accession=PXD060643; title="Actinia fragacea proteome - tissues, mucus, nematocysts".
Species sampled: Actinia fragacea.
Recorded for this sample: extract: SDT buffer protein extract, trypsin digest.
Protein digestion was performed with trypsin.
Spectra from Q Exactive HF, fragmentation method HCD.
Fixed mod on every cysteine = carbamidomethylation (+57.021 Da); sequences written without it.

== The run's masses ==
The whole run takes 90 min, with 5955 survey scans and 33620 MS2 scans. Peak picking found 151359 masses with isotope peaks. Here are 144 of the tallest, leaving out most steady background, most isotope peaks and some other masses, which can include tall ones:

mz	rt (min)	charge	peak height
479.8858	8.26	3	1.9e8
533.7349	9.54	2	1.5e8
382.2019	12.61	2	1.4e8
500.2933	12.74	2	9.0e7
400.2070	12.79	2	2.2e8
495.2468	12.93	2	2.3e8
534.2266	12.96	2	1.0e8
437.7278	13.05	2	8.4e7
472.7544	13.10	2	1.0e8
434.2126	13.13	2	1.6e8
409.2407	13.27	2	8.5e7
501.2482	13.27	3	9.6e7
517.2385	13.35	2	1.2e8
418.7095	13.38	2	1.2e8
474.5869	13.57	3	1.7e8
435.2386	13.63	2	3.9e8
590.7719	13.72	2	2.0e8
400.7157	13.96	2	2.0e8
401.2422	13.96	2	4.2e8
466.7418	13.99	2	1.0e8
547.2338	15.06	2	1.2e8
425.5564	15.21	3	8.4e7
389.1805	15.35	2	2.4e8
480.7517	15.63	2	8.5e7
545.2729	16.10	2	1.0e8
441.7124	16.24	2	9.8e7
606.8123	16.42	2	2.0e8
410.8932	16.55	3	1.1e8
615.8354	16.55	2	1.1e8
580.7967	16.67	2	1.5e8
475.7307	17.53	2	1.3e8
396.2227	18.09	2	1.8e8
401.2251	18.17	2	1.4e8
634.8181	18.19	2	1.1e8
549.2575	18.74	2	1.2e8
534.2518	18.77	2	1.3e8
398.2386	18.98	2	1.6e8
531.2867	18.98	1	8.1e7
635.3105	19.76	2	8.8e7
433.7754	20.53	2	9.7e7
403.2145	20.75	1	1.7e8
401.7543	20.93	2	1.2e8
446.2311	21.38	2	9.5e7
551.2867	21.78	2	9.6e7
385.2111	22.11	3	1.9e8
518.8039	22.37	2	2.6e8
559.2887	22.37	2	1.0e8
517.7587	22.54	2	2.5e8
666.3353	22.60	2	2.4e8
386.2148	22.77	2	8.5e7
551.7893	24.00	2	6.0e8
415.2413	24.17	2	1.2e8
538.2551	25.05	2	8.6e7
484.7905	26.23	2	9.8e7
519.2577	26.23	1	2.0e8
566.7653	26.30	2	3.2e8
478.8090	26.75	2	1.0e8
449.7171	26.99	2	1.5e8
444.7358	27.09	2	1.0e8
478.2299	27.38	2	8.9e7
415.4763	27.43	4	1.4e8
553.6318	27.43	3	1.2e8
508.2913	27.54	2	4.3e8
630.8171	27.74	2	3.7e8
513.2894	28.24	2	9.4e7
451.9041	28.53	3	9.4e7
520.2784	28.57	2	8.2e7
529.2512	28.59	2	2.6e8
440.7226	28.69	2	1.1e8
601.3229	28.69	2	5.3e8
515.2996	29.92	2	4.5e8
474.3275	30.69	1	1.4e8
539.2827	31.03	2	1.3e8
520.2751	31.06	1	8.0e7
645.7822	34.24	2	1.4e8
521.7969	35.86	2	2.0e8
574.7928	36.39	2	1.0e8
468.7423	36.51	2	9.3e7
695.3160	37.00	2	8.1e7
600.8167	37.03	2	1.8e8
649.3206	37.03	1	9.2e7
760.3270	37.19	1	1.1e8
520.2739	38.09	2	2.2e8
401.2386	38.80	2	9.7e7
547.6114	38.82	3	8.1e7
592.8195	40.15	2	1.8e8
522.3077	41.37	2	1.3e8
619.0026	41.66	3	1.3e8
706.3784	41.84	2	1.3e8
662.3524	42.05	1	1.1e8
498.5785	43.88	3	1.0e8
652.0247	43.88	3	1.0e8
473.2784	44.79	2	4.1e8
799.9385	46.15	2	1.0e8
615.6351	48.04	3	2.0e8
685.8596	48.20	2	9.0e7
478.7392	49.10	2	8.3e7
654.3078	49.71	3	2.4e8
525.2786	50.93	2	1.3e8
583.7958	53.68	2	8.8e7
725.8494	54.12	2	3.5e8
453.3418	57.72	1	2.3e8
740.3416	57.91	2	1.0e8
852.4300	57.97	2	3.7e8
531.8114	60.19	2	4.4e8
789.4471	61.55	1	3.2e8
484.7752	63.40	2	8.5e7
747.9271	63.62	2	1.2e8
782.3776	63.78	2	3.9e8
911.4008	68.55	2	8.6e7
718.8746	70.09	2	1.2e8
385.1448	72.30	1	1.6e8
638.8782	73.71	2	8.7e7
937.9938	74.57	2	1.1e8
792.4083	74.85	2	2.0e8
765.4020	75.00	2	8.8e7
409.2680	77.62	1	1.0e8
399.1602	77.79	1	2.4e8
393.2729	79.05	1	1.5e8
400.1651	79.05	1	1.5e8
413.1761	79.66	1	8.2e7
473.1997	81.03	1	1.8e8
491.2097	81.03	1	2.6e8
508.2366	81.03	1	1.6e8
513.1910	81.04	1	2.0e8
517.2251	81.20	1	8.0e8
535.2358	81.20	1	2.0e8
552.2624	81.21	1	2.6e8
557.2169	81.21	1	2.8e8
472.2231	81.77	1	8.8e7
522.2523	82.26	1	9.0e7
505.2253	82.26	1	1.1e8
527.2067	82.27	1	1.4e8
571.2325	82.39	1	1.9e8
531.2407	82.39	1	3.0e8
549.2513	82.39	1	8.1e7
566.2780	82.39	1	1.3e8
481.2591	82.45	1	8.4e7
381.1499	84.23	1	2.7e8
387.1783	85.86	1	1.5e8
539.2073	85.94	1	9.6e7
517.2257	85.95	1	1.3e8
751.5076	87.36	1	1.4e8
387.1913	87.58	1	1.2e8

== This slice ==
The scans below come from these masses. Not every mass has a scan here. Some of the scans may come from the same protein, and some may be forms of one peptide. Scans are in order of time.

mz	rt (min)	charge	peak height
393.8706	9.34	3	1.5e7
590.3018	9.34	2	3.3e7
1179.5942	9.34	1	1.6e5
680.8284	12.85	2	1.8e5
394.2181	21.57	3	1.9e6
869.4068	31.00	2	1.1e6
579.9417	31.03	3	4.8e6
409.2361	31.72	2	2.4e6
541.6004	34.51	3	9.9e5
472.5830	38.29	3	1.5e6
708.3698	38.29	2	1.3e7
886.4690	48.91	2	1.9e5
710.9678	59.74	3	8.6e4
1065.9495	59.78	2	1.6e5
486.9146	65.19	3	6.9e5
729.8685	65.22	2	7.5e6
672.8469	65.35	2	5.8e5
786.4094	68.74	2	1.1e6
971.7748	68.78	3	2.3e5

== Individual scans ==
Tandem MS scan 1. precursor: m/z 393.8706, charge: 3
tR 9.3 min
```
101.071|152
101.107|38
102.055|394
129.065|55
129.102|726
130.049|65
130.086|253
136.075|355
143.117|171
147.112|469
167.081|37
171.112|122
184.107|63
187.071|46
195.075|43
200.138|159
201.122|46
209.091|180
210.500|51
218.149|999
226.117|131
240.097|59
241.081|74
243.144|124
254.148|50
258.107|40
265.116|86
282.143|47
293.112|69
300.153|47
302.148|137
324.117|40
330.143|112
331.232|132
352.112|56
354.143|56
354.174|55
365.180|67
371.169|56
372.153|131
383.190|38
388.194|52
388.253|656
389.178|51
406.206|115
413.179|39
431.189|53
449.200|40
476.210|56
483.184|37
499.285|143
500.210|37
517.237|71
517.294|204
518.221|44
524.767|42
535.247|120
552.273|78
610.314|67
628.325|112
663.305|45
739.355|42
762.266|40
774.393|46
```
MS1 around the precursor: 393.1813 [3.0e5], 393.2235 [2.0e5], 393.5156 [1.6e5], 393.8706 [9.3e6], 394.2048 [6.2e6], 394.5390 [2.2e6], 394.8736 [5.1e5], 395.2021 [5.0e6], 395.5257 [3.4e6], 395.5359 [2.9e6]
Peptide call: NKYEQEGIAK
Assignment confidence: 99%
Protein: Myosin heavy chain, striated muscle-like isoform X1 (LOC116299520, A0A6P8IE54, Actinia tenebrosa)
Fragment matches:
- y2, 218.149
- y1-H2O, 129.102
- y4, 388.253
- y1, 147.112
- imm. E, 102.055
- imm. Y, 136.075
- y1-NH3, 130.086
- y5, 517.294
- internal GI-CO, 143.117
- y2-H2O, 200.138
- imm. Q, 101.071
- y5-H2O, 499.285
- y3, 331.232
- b2-NH3, 226.117
- b2, 243.144
- internal GI, 171.112
- b4, 535.247
- b3, 406.206
- y6-NH3, 628.325
- internal YE-CO, 265.116
- b4-H2O, 517.237
- internal YE, 293.112
- internal EQ-H2O, 240.097
- prec-NH3(3+), 388.194
- b3-NH3, 389.178
- internal EGI-H2O, 282.143
- internal EGI, 300.153
- y7, 774.393
- y2-NH3, 201.122
- internal EG, 187.071
- b5, 663.305
- b4-NH3, 518.221
- y9-NH3(2+), 524.767
- internal EQ, 258.107
- imm. K, 101.107

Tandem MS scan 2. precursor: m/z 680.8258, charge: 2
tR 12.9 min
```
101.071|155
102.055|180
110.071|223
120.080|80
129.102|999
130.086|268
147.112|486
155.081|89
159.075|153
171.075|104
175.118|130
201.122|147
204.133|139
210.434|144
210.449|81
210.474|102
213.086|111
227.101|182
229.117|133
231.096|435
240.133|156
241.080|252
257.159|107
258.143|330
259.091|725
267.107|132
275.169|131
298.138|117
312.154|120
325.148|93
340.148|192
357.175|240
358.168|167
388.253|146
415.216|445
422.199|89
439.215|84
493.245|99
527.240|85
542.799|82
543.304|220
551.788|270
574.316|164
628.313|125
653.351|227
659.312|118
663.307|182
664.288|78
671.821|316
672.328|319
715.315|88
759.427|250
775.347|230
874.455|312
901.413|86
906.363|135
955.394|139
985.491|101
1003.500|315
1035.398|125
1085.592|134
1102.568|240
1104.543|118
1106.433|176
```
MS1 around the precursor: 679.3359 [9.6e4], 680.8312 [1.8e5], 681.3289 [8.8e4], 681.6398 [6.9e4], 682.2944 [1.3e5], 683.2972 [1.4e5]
Peptide call: EEVEDGKADIQK
Assignment confidence: 90%
Protein: Myosin heavy chain, striated muscle-like isoform X1 (LOC116299520, A0A6P8IE54, Actinia tenebrosa)
Fragment matches:
- y1-H2O, 129.102
- b2, 259.091
- y1, 147.112
- a2, 231.096
- y2-NH3, 258.143
- prec-H2O(2+) 13C, 672.328
- prec-H2O(2+), 671.821
- y9, 1003.500
- y8, 874.455
- y10(2+), 551.788
- y1-NH3, 130.086
- b2-H2O, 241.080
- y7, 759.427
- internal DIQ, 357.175
- y10, 1102.568
- b3-H2O, 340.148
- a1, 102.055
- y5, 574.316
- imm. Q, 101.071
- internal EV-CO, 201.122
- y3, 388.253
- b9-H2O, 955.394
- internal EV, 229.117
- y2, 275.169
- y2-H2O, 257.159
- y9-H2O, 985.491
- y9-H2O(2+), 493.245

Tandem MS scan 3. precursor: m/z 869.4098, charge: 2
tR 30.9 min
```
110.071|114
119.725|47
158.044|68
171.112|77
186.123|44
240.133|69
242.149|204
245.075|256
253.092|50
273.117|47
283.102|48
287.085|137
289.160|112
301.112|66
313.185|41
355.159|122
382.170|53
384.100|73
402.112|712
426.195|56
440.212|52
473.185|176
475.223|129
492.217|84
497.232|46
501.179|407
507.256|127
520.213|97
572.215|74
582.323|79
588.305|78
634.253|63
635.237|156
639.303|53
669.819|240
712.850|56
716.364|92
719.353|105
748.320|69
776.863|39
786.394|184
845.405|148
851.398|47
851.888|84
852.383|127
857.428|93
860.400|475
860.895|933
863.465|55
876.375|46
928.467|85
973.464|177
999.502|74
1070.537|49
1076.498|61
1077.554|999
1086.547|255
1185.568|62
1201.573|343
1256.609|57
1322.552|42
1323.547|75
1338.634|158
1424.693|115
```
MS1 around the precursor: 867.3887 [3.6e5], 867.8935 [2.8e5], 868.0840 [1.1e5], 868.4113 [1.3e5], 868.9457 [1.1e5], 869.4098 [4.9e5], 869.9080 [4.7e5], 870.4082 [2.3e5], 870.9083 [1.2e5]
Peptide call: QGDVHDLQEQLGEGGR
Assignment confidence: 99%
Protein: Myosin heavy chain, striated muscle-like isoform X1 (LOC116299520, A0A6P8IE54, Actinia tenebrosa)
Fragment matches:
- prec-NH3(2+), 860.895
- prec-H2O(2+), 860.400
- y11, 1201.573
- y10, 1086.547
- y12(2+), 669.819
- internal LQ, 242.149
- y9, 973.464
- y12, 1338.634
- b6-NH3, 635.237
- y8, 845.405
- y5, 475.223
- imm. H, 110.071
- y3, 289.160
- y13(2+), 719.353
- b5-NH3, 520.213
- y7, 716.364
- y6, 588.305
- internal LG, 171.112
- b7-NH3, 748.320
- b3, 301.112
- b6-H2O, 634.253
- b4-H2O, 382.170
- internal HD, 253.092
- b3-H2O, 283.102
- a3, 273.117
- b8-NH3, 876.375
- y14(2+), 776.863

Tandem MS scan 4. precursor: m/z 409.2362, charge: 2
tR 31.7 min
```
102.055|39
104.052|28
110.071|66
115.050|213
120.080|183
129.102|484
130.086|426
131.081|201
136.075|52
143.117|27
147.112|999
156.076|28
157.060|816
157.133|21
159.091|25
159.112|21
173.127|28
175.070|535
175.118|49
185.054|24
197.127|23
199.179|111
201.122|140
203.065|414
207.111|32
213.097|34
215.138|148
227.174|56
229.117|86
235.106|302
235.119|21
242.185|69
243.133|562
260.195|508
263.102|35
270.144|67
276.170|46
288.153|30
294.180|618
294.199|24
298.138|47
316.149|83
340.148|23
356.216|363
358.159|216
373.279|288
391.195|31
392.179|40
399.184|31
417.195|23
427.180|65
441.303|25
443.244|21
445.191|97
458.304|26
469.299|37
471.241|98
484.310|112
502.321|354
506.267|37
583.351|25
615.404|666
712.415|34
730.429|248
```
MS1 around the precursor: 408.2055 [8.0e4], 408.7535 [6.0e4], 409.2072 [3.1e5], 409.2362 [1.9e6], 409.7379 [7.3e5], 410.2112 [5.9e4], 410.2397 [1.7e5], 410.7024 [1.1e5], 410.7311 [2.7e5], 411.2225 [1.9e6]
Peptide call: SDLEIIK
Assignment confidence: 99%
Protein: Myosin heavy chain, striated muscle-like isoform X1 (LOC116299520, A0A6P8IE54, Actinia tenebrosa)
Fragment matches:
- y1, 147.112
- y5, 615.404
- internal LE, 243.133
- a2, 175.070
- y2, 260.195
- y1-H2O, 129.102
- y1-NH3, 130.086
- b2, 203.065
- internal LEI, 356.216
- y4, 502.321
- y3, 373.279
- y6, 730.429
- internal DLE, 358.159
- internal LE-CO, 215.138
- internal DL-CO, 201.122
- y4-H2O, 484.310
- internal II-CO, 199.179
- internal DLEI, 471.241
- b4, 445.191
- internal DL, 229.117
- b3, 316.149
- y2-H2O, 242.185
- b4-H2O, 427.180
- internal II, 227.174
- b3-H2O, 298.138
- imm. E, 102.055
- internal LEII, 469.299
- y6-H2O, 712.415
- a3, 288.153
- b2-H2O, 185.054
- a4, 417.195
- internal DLE-H2O, 340.148

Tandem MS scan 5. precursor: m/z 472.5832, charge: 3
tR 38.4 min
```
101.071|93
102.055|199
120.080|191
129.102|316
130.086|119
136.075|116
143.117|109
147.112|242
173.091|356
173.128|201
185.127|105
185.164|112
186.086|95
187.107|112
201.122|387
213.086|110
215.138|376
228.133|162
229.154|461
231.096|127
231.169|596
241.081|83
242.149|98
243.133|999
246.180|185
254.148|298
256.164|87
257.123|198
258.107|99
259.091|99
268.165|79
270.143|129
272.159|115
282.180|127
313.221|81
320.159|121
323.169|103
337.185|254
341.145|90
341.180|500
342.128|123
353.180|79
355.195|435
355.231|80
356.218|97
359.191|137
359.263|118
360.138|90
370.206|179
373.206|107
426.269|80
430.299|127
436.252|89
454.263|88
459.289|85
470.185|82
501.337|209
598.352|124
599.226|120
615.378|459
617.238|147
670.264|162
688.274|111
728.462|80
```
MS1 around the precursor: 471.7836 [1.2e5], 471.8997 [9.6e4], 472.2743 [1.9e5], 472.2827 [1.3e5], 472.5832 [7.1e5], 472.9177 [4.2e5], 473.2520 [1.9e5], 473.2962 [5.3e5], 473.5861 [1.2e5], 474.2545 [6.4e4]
Peptide call: QETEEALNAALVK
Assignment confidence: 99%
Protein: Myosin heavy chain, striated muscle-like isoform X1 (LOC116299520, A0A6P8IE54, Actinia tenebrosa)
Fragment matches:
- y2-NH3, 229.154
- y6, 615.378
- y1-H2O, 129.102
- y1, 147.112
- y5, 501.337
- imm. E, 102.055
- internal NAA, 257.123
- y2, 246.180
- internal ALNA, 370.206
- b6-H2O, 670.264
- b5, 617.238
- y4, 430.299
- y6-NH3, 598.352
- b3-NH3, 342.128
- b5-H2O, 599.226
- y1-NH3, 130.086
- y3, 359.263
- b6, 688.274
- b2, 258.107
- y7-NH3(2+), 356.218
- a1, 101.071
- internal ETE, 360.138
- b3-H2O, 341.145
- internal AAL, 256.164
- b2-NH3, 241.081
- b4-H2O, 470.185
- y7, 728.462
- internal AALV, 355.231

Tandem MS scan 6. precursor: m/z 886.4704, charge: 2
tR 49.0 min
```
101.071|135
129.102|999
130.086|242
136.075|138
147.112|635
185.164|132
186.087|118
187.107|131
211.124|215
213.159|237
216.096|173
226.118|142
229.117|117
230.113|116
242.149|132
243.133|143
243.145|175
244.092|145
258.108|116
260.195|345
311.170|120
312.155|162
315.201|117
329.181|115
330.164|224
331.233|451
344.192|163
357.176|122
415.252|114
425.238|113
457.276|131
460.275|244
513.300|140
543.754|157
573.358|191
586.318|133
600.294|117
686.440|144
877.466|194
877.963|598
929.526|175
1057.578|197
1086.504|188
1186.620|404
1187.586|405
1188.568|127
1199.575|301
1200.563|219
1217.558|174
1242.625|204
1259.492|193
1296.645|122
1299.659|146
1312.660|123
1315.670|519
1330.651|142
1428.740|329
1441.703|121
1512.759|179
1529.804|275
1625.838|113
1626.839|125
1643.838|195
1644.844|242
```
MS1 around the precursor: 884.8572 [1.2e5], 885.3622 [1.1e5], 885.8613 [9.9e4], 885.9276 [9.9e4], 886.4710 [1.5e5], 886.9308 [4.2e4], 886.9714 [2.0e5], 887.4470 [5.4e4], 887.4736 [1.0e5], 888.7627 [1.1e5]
Peptide call: KNTLEEQNELLEALK
Assignment confidence: 99%
Protein: Myosin heavy chain, striated muscle-like isoform X1 (LOC116299520, A0A6P8IE54, Actinia tenebrosa)
Fragment matches:
- y1-H2O, 129.102
- y1, 147.112
- prec-NH3(2+), 877.963
- y11, 1315.670
- y3, 331.233
- y10, 1186.620
- y2, 260.195
- y12, 1428.740
- b10, 1199.575
- y13, 1529.804
- y4, 460.275
- y14 13C, 1644.844
- y1-NH3, 130.086
- y9, 1057.578
- y14, 1643.838
- prec-H2O(2+), 877.466
- y5, 573.358
- b9, 1086.504
- b13, 1512.759
- y8, 929.526
- b2, 243.145
- internal NT, 216.096
- b3, 344.192
- b9(2+), 543.754
- internal NE, 244.092
- y6, 686.440
- internal LE, 243.133
- b2-NH3, 226.118
- imm. Q, 101.071
- b5, 586.318
- b4, 457.276
- y14-NH3, 1626.839
- b11, 1312.660
- internal NEL, 357.176
- b12, 1441.703
- internal NTL-H2O, 311.170
- b10(2+), 600.294
- internal EQ, 258.108
- internal EQ-CO, 230.113
- internal NTL, 329.181
- b14, 1625.838

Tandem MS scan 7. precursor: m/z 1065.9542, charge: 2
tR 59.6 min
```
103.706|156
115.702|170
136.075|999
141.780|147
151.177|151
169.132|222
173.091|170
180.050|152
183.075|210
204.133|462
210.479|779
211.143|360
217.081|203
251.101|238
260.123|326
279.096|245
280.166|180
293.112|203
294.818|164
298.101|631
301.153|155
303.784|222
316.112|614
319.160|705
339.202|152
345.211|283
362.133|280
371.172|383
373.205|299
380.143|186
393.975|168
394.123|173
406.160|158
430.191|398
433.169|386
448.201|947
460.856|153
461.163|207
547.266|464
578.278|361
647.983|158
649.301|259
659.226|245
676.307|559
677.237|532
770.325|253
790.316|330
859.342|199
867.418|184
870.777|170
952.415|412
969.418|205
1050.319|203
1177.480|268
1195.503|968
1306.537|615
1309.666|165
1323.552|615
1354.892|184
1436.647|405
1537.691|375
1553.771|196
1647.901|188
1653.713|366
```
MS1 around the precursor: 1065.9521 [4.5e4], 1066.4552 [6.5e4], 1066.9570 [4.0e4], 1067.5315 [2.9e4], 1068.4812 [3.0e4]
Peptide call: EADYDTLQENFEEVEDGK
Assignment confidence: 99%
Protein: Myosin heavy chain, striated muscle-like isoform X1 (LOC116299520, A0A6P8IE54, Actinia tenebrosa)
Fragment matches:
- imm. Y, 136.075
- y10, 1195.503
- y4, 448.201
- y3, 319.160
- b3-H2O, 298.101
- y11-NH3, 1306.537
- y11, 1323.552
- b3, 316.112
- y6, 676.307
- b6-H2O, 677.237
- y5, 547.266
- y2, 204.133
- y8, 952.415
- y12, 1436.647
- y4-H2O, 430.191
- y13, 1537.691
- b7-H2O, 790.316
- internal YDT-H2O, 362.133
- y10-H2O, 1177.480
- internal DY, 279.096
- internal DY-CO, 251.101
- b2-H2O, 183.075
- b4-H2O, 461.163
- internal DT, 217.081
- internal YDT, 380.143
- internal DYD, 394.123
- a2, 173.091
- internal FEE, 406.160
- y3-H2O, 301.153

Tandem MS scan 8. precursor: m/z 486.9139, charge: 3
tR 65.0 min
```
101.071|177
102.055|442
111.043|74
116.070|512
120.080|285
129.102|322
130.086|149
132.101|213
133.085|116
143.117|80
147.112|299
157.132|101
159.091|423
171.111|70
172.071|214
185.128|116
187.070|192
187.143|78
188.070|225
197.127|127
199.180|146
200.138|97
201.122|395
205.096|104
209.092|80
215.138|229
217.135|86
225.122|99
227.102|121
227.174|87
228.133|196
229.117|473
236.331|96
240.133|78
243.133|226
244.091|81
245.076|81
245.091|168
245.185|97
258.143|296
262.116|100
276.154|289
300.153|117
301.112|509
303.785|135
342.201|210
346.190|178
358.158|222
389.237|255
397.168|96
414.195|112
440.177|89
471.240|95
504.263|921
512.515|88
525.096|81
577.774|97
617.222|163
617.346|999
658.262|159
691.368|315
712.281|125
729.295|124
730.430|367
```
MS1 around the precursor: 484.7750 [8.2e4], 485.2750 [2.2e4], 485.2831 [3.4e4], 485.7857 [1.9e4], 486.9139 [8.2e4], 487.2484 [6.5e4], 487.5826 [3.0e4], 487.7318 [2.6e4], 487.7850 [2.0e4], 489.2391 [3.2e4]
Peptide call: NGELEDALIDLEK
Assignment confidence: 99%
Protein: Myosin heavy chain, striated muscle-like isoform X1 (LOC116299520, A0A6P8IE54, Actinia tenebrosa)
Fragment matches:
- y5, 617.346
- y4, 504.263
- b3, 301.112
- imm. E, 102.055
- y6, 730.430
- y1-H2O, 129.102
- y1, 147.112
- y2-H2O, 258.143
- y2, 276.154
- y3, 389.237
- internal LED, 358.158
- b2, 172.071
- internal LID, 342.201
- b6, 658.262
- y1-NH3, 130.086
- b7-NH3, 712.281
- b7, 729.295
- internal GEL, 300.153
- b4, 414.195
- b4-NH3, 397.168
- internal IDLE, 471.240

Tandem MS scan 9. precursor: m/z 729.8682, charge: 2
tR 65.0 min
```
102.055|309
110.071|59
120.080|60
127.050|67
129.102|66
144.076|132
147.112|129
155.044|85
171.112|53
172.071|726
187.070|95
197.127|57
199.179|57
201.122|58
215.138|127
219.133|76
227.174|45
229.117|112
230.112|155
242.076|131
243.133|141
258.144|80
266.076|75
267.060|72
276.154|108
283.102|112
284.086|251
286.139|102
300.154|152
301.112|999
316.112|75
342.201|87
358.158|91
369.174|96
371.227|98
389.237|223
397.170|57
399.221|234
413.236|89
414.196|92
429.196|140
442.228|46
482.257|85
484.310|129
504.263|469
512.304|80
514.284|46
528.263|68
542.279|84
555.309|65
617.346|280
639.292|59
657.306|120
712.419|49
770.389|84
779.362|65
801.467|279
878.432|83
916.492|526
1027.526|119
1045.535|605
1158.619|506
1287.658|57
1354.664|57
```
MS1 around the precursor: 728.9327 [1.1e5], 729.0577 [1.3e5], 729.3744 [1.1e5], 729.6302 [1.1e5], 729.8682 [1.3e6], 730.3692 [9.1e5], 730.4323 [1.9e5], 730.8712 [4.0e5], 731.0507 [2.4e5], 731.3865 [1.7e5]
The same neutral mass as scan 8, at another charge and at about the same time. The peaks in common include that scan's b2, b3, b4, y1, y2, y3, y4 and y5.
Peptide call: NGELEDALIDLEK
Assignment confidence: 99%
Protein: Myosin heavy chain, striated muscle-like isoform X1 (LOC116299520, A0A6P8IE54, Actinia tenebrosa)
Fragment matches:
- b3, 301.112
- b2, 172.071
- y9, 1045.535
- y8, 916.492
- y10, 1158.619
- y4, 504.263
- imm. E, 102.055
- y5, 617.346
- y7, 801.467
- b3-NH3, 284.086
- y3, 389.237
- internal GEL, 300.154
- internal EL, 243.133
- internal GELE, 429.196
- a2, 144.076
- y1, 147.112
- internal EL-CO, 215.138
- y9-H2O, 1027.526
- internal ID, 229.117
- b3-H2O, 283.102
- y2, 276.154
- y3-H2O, 371.227
- internal GE, 187.070
- b4, 414.196
- internal LED, 358.158
- internal DALI, 413.236
- internal LID, 342.201
- b2-NH3, 155.044
- y2-H2O, 258.144
- internal EDA, 316.112
- y1-H2O, 129.102
- internal ID-CO, 201.122
- y11, 1287.658
- internal LI-CO, 199.179
- b4-NH3, 397.170
- y6-H2O, 712.419
- internal LI, 227.174

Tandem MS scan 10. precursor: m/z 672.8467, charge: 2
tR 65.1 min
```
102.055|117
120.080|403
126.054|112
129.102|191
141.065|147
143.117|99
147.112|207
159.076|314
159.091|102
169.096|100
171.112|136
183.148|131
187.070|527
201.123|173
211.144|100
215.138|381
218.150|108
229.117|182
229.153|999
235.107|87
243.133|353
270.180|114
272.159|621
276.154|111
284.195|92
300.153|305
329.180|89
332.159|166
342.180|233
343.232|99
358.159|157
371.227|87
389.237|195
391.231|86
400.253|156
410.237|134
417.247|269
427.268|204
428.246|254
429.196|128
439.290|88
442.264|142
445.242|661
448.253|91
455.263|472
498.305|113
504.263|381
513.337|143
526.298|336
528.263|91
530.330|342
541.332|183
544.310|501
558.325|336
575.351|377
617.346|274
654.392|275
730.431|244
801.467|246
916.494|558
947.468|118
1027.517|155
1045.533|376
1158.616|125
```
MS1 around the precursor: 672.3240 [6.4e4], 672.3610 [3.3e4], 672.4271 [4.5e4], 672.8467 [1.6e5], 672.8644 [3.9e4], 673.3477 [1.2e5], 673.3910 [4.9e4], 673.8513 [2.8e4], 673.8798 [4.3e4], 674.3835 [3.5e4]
Against scan 8, the neutral mass is about 114.04 Da lighter. The peaks in common include that scan's y1, y2, y3, y4, y5 and y6. Shifted by that mass: that scan's b3 to 187.070 (b2 here), b4 to 300.153 (b3 here).
Peptide call: GELEDALIDLEK
Assignment confidence: 99%
Protein: Myosin heavy chain, striated muscle-like isoform X1 (LOC116299520, A0A6P8IE54, Actinia tenebrosa)
Fragment matches:
- a3, 272.159
- y8, 916.494
- b2, 187.070
- y4, 504.263
- y9, 1045.533
- a2, 159.076
- b3, 300.153
- y5, 617.346
- y7, 801.467
- y6, 730.431
- y1, 147.112
- y3, 389.237
- y1-H2O, 129.102
- internal LED, 358.159
- y9-H2O, 1027.517
- b4, 429.196
- y10, 1158.616
- imm. E, 102.055
- y2, 276.154
- y3-H2O, 371.227

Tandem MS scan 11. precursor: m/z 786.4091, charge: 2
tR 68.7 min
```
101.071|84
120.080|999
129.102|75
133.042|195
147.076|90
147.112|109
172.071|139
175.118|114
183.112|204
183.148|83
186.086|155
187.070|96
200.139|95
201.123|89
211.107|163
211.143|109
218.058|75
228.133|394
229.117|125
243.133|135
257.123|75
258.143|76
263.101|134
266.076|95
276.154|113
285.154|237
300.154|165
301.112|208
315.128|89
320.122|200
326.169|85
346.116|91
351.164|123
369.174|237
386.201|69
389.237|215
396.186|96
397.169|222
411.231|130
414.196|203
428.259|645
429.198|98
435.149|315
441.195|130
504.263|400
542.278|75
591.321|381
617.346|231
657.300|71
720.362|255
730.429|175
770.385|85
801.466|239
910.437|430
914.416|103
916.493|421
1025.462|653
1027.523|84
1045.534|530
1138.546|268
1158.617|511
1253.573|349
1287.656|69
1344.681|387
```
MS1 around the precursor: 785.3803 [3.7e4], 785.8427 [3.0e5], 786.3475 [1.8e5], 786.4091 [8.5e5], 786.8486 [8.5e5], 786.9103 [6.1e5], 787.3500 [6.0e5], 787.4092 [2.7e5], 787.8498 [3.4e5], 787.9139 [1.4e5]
Compared with scan 9, this peptide measures about 113.08 Da heavier. Recurring here: scan 9's y3, y4, y5, y7, y8, y9, y10 and y11. Shifted by that mass: that scan's b2 to 285.154 (b3 here), b3 to 414.196 (b4 here).
Peptide call: LNGELEDALIDLEK
Assignment confidence: 99%
Protein: Myosin heavy chain, striated muscle-like isoform X1 (LOC116299520, A0A6P8IE54, Actinia tenebrosa)
Fragment matches:
- y9, 1045.534
- y10, 1158.617
- y8, 916.493
- y4, 504.263
- b2, 228.133
- y12, 1344.681
- y7, 801.466
- b3, 285.154
- y5, 617.346
- b4-NH3, 397.169
- y3, 389.237
- internal NGE, 301.112
- b4, 414.196
- y6, 730.429
- internal GEL, 300.154
- b2-NH3, 211.107
- y2, 276.154
- y1, 147.112
- internal GELE, 429.198
- b4-H2O, 396.186
- a2, 200.139
- y9-H2O, 1027.523
- y2-H2O, 258.143
- y1-H2O, 129.102
- a4, 386.201
- y11, 1287.656

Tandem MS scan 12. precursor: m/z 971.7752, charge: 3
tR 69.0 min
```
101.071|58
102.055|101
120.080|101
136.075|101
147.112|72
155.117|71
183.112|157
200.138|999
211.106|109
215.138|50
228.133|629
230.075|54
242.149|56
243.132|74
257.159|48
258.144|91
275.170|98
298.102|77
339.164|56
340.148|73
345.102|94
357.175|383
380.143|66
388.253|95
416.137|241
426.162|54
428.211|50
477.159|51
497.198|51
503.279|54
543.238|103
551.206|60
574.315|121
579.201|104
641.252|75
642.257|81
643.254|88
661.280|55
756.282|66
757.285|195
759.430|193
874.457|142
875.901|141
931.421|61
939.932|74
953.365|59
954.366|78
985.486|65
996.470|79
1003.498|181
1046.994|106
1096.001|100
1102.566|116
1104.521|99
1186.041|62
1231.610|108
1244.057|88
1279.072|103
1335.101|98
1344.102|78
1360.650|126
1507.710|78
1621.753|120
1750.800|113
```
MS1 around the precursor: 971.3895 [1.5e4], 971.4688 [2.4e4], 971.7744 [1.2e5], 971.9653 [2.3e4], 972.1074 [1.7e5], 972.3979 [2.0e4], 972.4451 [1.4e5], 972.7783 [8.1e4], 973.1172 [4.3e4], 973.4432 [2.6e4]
Relative to scan 2, the neutral mass is about 1552.67 Da heavier. Recurring here: that scan's y1, y2, y3, y5, y7, y8, y9 and y10.
Peptide call: NLEADYDTLQENFEEVEDGKADIQK
Assignment confidence: 99%
Protein: Myosin heavy chain, striated muscle-like isoform X1 (LOC116299520, A0A6P8IE54, Actinia tenebrosa)
Fragment matches:
- a2, 200.138
- b2, 228.133
- b3, 357.175
- y7, 759.430
- y9, 1003.498
- y8, 874.457
- y15(2+), 875.901
- y12, 1360.650
- y5, 574.315
- y14, 1621.753
- y10, 1102.566
- y15, 1750.800
- b2-NH3, 211.106
- y11, 1231.610
- y18(2+), 1046.994
- b5, 543.238
- y22(2+), 1279.072
- imm. F, 120.080
- imm. E, 102.055
- imm. Y, 136.075
- y19-NH3(2+), 1096.001
- y19(2+), 1104.521
- y2, 275.170
- y3, 388.253
- y2-NH3, 258.144
- y17(2+), 996.470
- y13, 1507.710
- y16(2+), 939.932
- internal LE, 243.132
- b3-NH3, 340.148
- y1, 147.112
- internal YDT, 380.143
- y9-H2O, 985.486
- y20(2+), 1186.041
- y16-NH3(2+), 931.421
- imm. Q, 101.071
- internal LQ, 242.149
- b3-H2O, 339.164
- y4, 503.279
- internal TL, 215.138
- b4, 428.211
- y2-H2O, 257.159

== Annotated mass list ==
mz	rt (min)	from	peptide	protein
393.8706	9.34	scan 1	NKYEQEGIAK	Myosin heavy chain, striated muscle-like isoform X1 (A0A6P8IE54)
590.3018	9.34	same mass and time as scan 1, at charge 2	NKYEQEGIAK	Myosin heavy chain, striated muscle-like isoform X1 (A0A6P8IE54)
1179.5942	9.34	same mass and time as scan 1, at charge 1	NKYEQEGIAK	Myosin heavy chain, striated muscle-like isoform X1 (A0A6P8IE54)
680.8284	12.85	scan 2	EEVEDGKADIQK	Myosin heavy chain, striated muscle-like isoform X1 (A0A6P8IE54)
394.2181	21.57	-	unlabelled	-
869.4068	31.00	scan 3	QGDVHDLQEQLGEGGR	Myosin heavy chain, striated muscle-like isoform X1 (A0A6P8IE54)
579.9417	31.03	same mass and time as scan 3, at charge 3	QGDVHDLQEQLGEGGR	Myosin heavy chain, striated muscle-like isoform X1 (A0A6P8IE54)
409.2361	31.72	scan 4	SDLEIIK	Myosin heavy chain, striated muscle-like isoform X1 (A0A6P8IE54)
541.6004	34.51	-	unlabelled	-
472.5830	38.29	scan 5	QETEEALNAALVK	Myosin heavy chain, striated muscle-like isoform X1 (A0A6P8IE54)
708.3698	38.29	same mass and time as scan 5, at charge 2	QETEEALNAALVK	Myosin heavy chain, striated muscle-like isoform X1 (A0A6P8IE54)
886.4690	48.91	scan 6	KNTLEEQNELLEALK	Myosin heavy chain, striated muscle-like isoform X1 (A0A6P8IE54)
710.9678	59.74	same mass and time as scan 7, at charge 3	EADYDTLQENFEEVEDGK	Myosin heavy chain, striated muscle-like isoform X1 (A0A6P8IE54)
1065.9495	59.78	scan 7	EADYDTLQENFEEVEDGK	Myosin heavy chain, striated muscle-like isoform X1 (A0A6P8IE54)
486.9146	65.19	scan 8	NGELEDALIDLEK	Myosin heavy chain, striated muscle-like isoform X1 (A0A6P8IE54)
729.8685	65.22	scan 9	NGELEDALIDLEK	Myosin heavy chain, striated muscle-like isoform X1 (A0A6P8IE54)
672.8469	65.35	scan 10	GELEDALIDLEK	Myosin heavy chain, striated muscle-like isoform X1 (A0A6P8IE54)
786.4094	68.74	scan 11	LNGELEDALIDLEK	Myosin heavy chain, striated muscle-like isoform X1 (A0A6P8IE54)
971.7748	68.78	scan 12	NLEADYDTLQENFEEVEDGKADIQK	Myosin heavy chain, striated muscle-like isoform X1 (A0A6P8IE54)

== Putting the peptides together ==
- Scans 1, 2, 3, 4, 5, 6, 7, 8, 9, 10, 11 and 12: 11 peptides of Myosin heavy chain, striated muscle-like isoform X1 (LOC116299520, A0A6P8IE54, Actinia tenebrosa). These scans cover residues 1261-1267, 1325-1349, 1363-1372, 1388-1400, 1411-1424, 1475-1489 and 1496-1511 of its 1948 residues.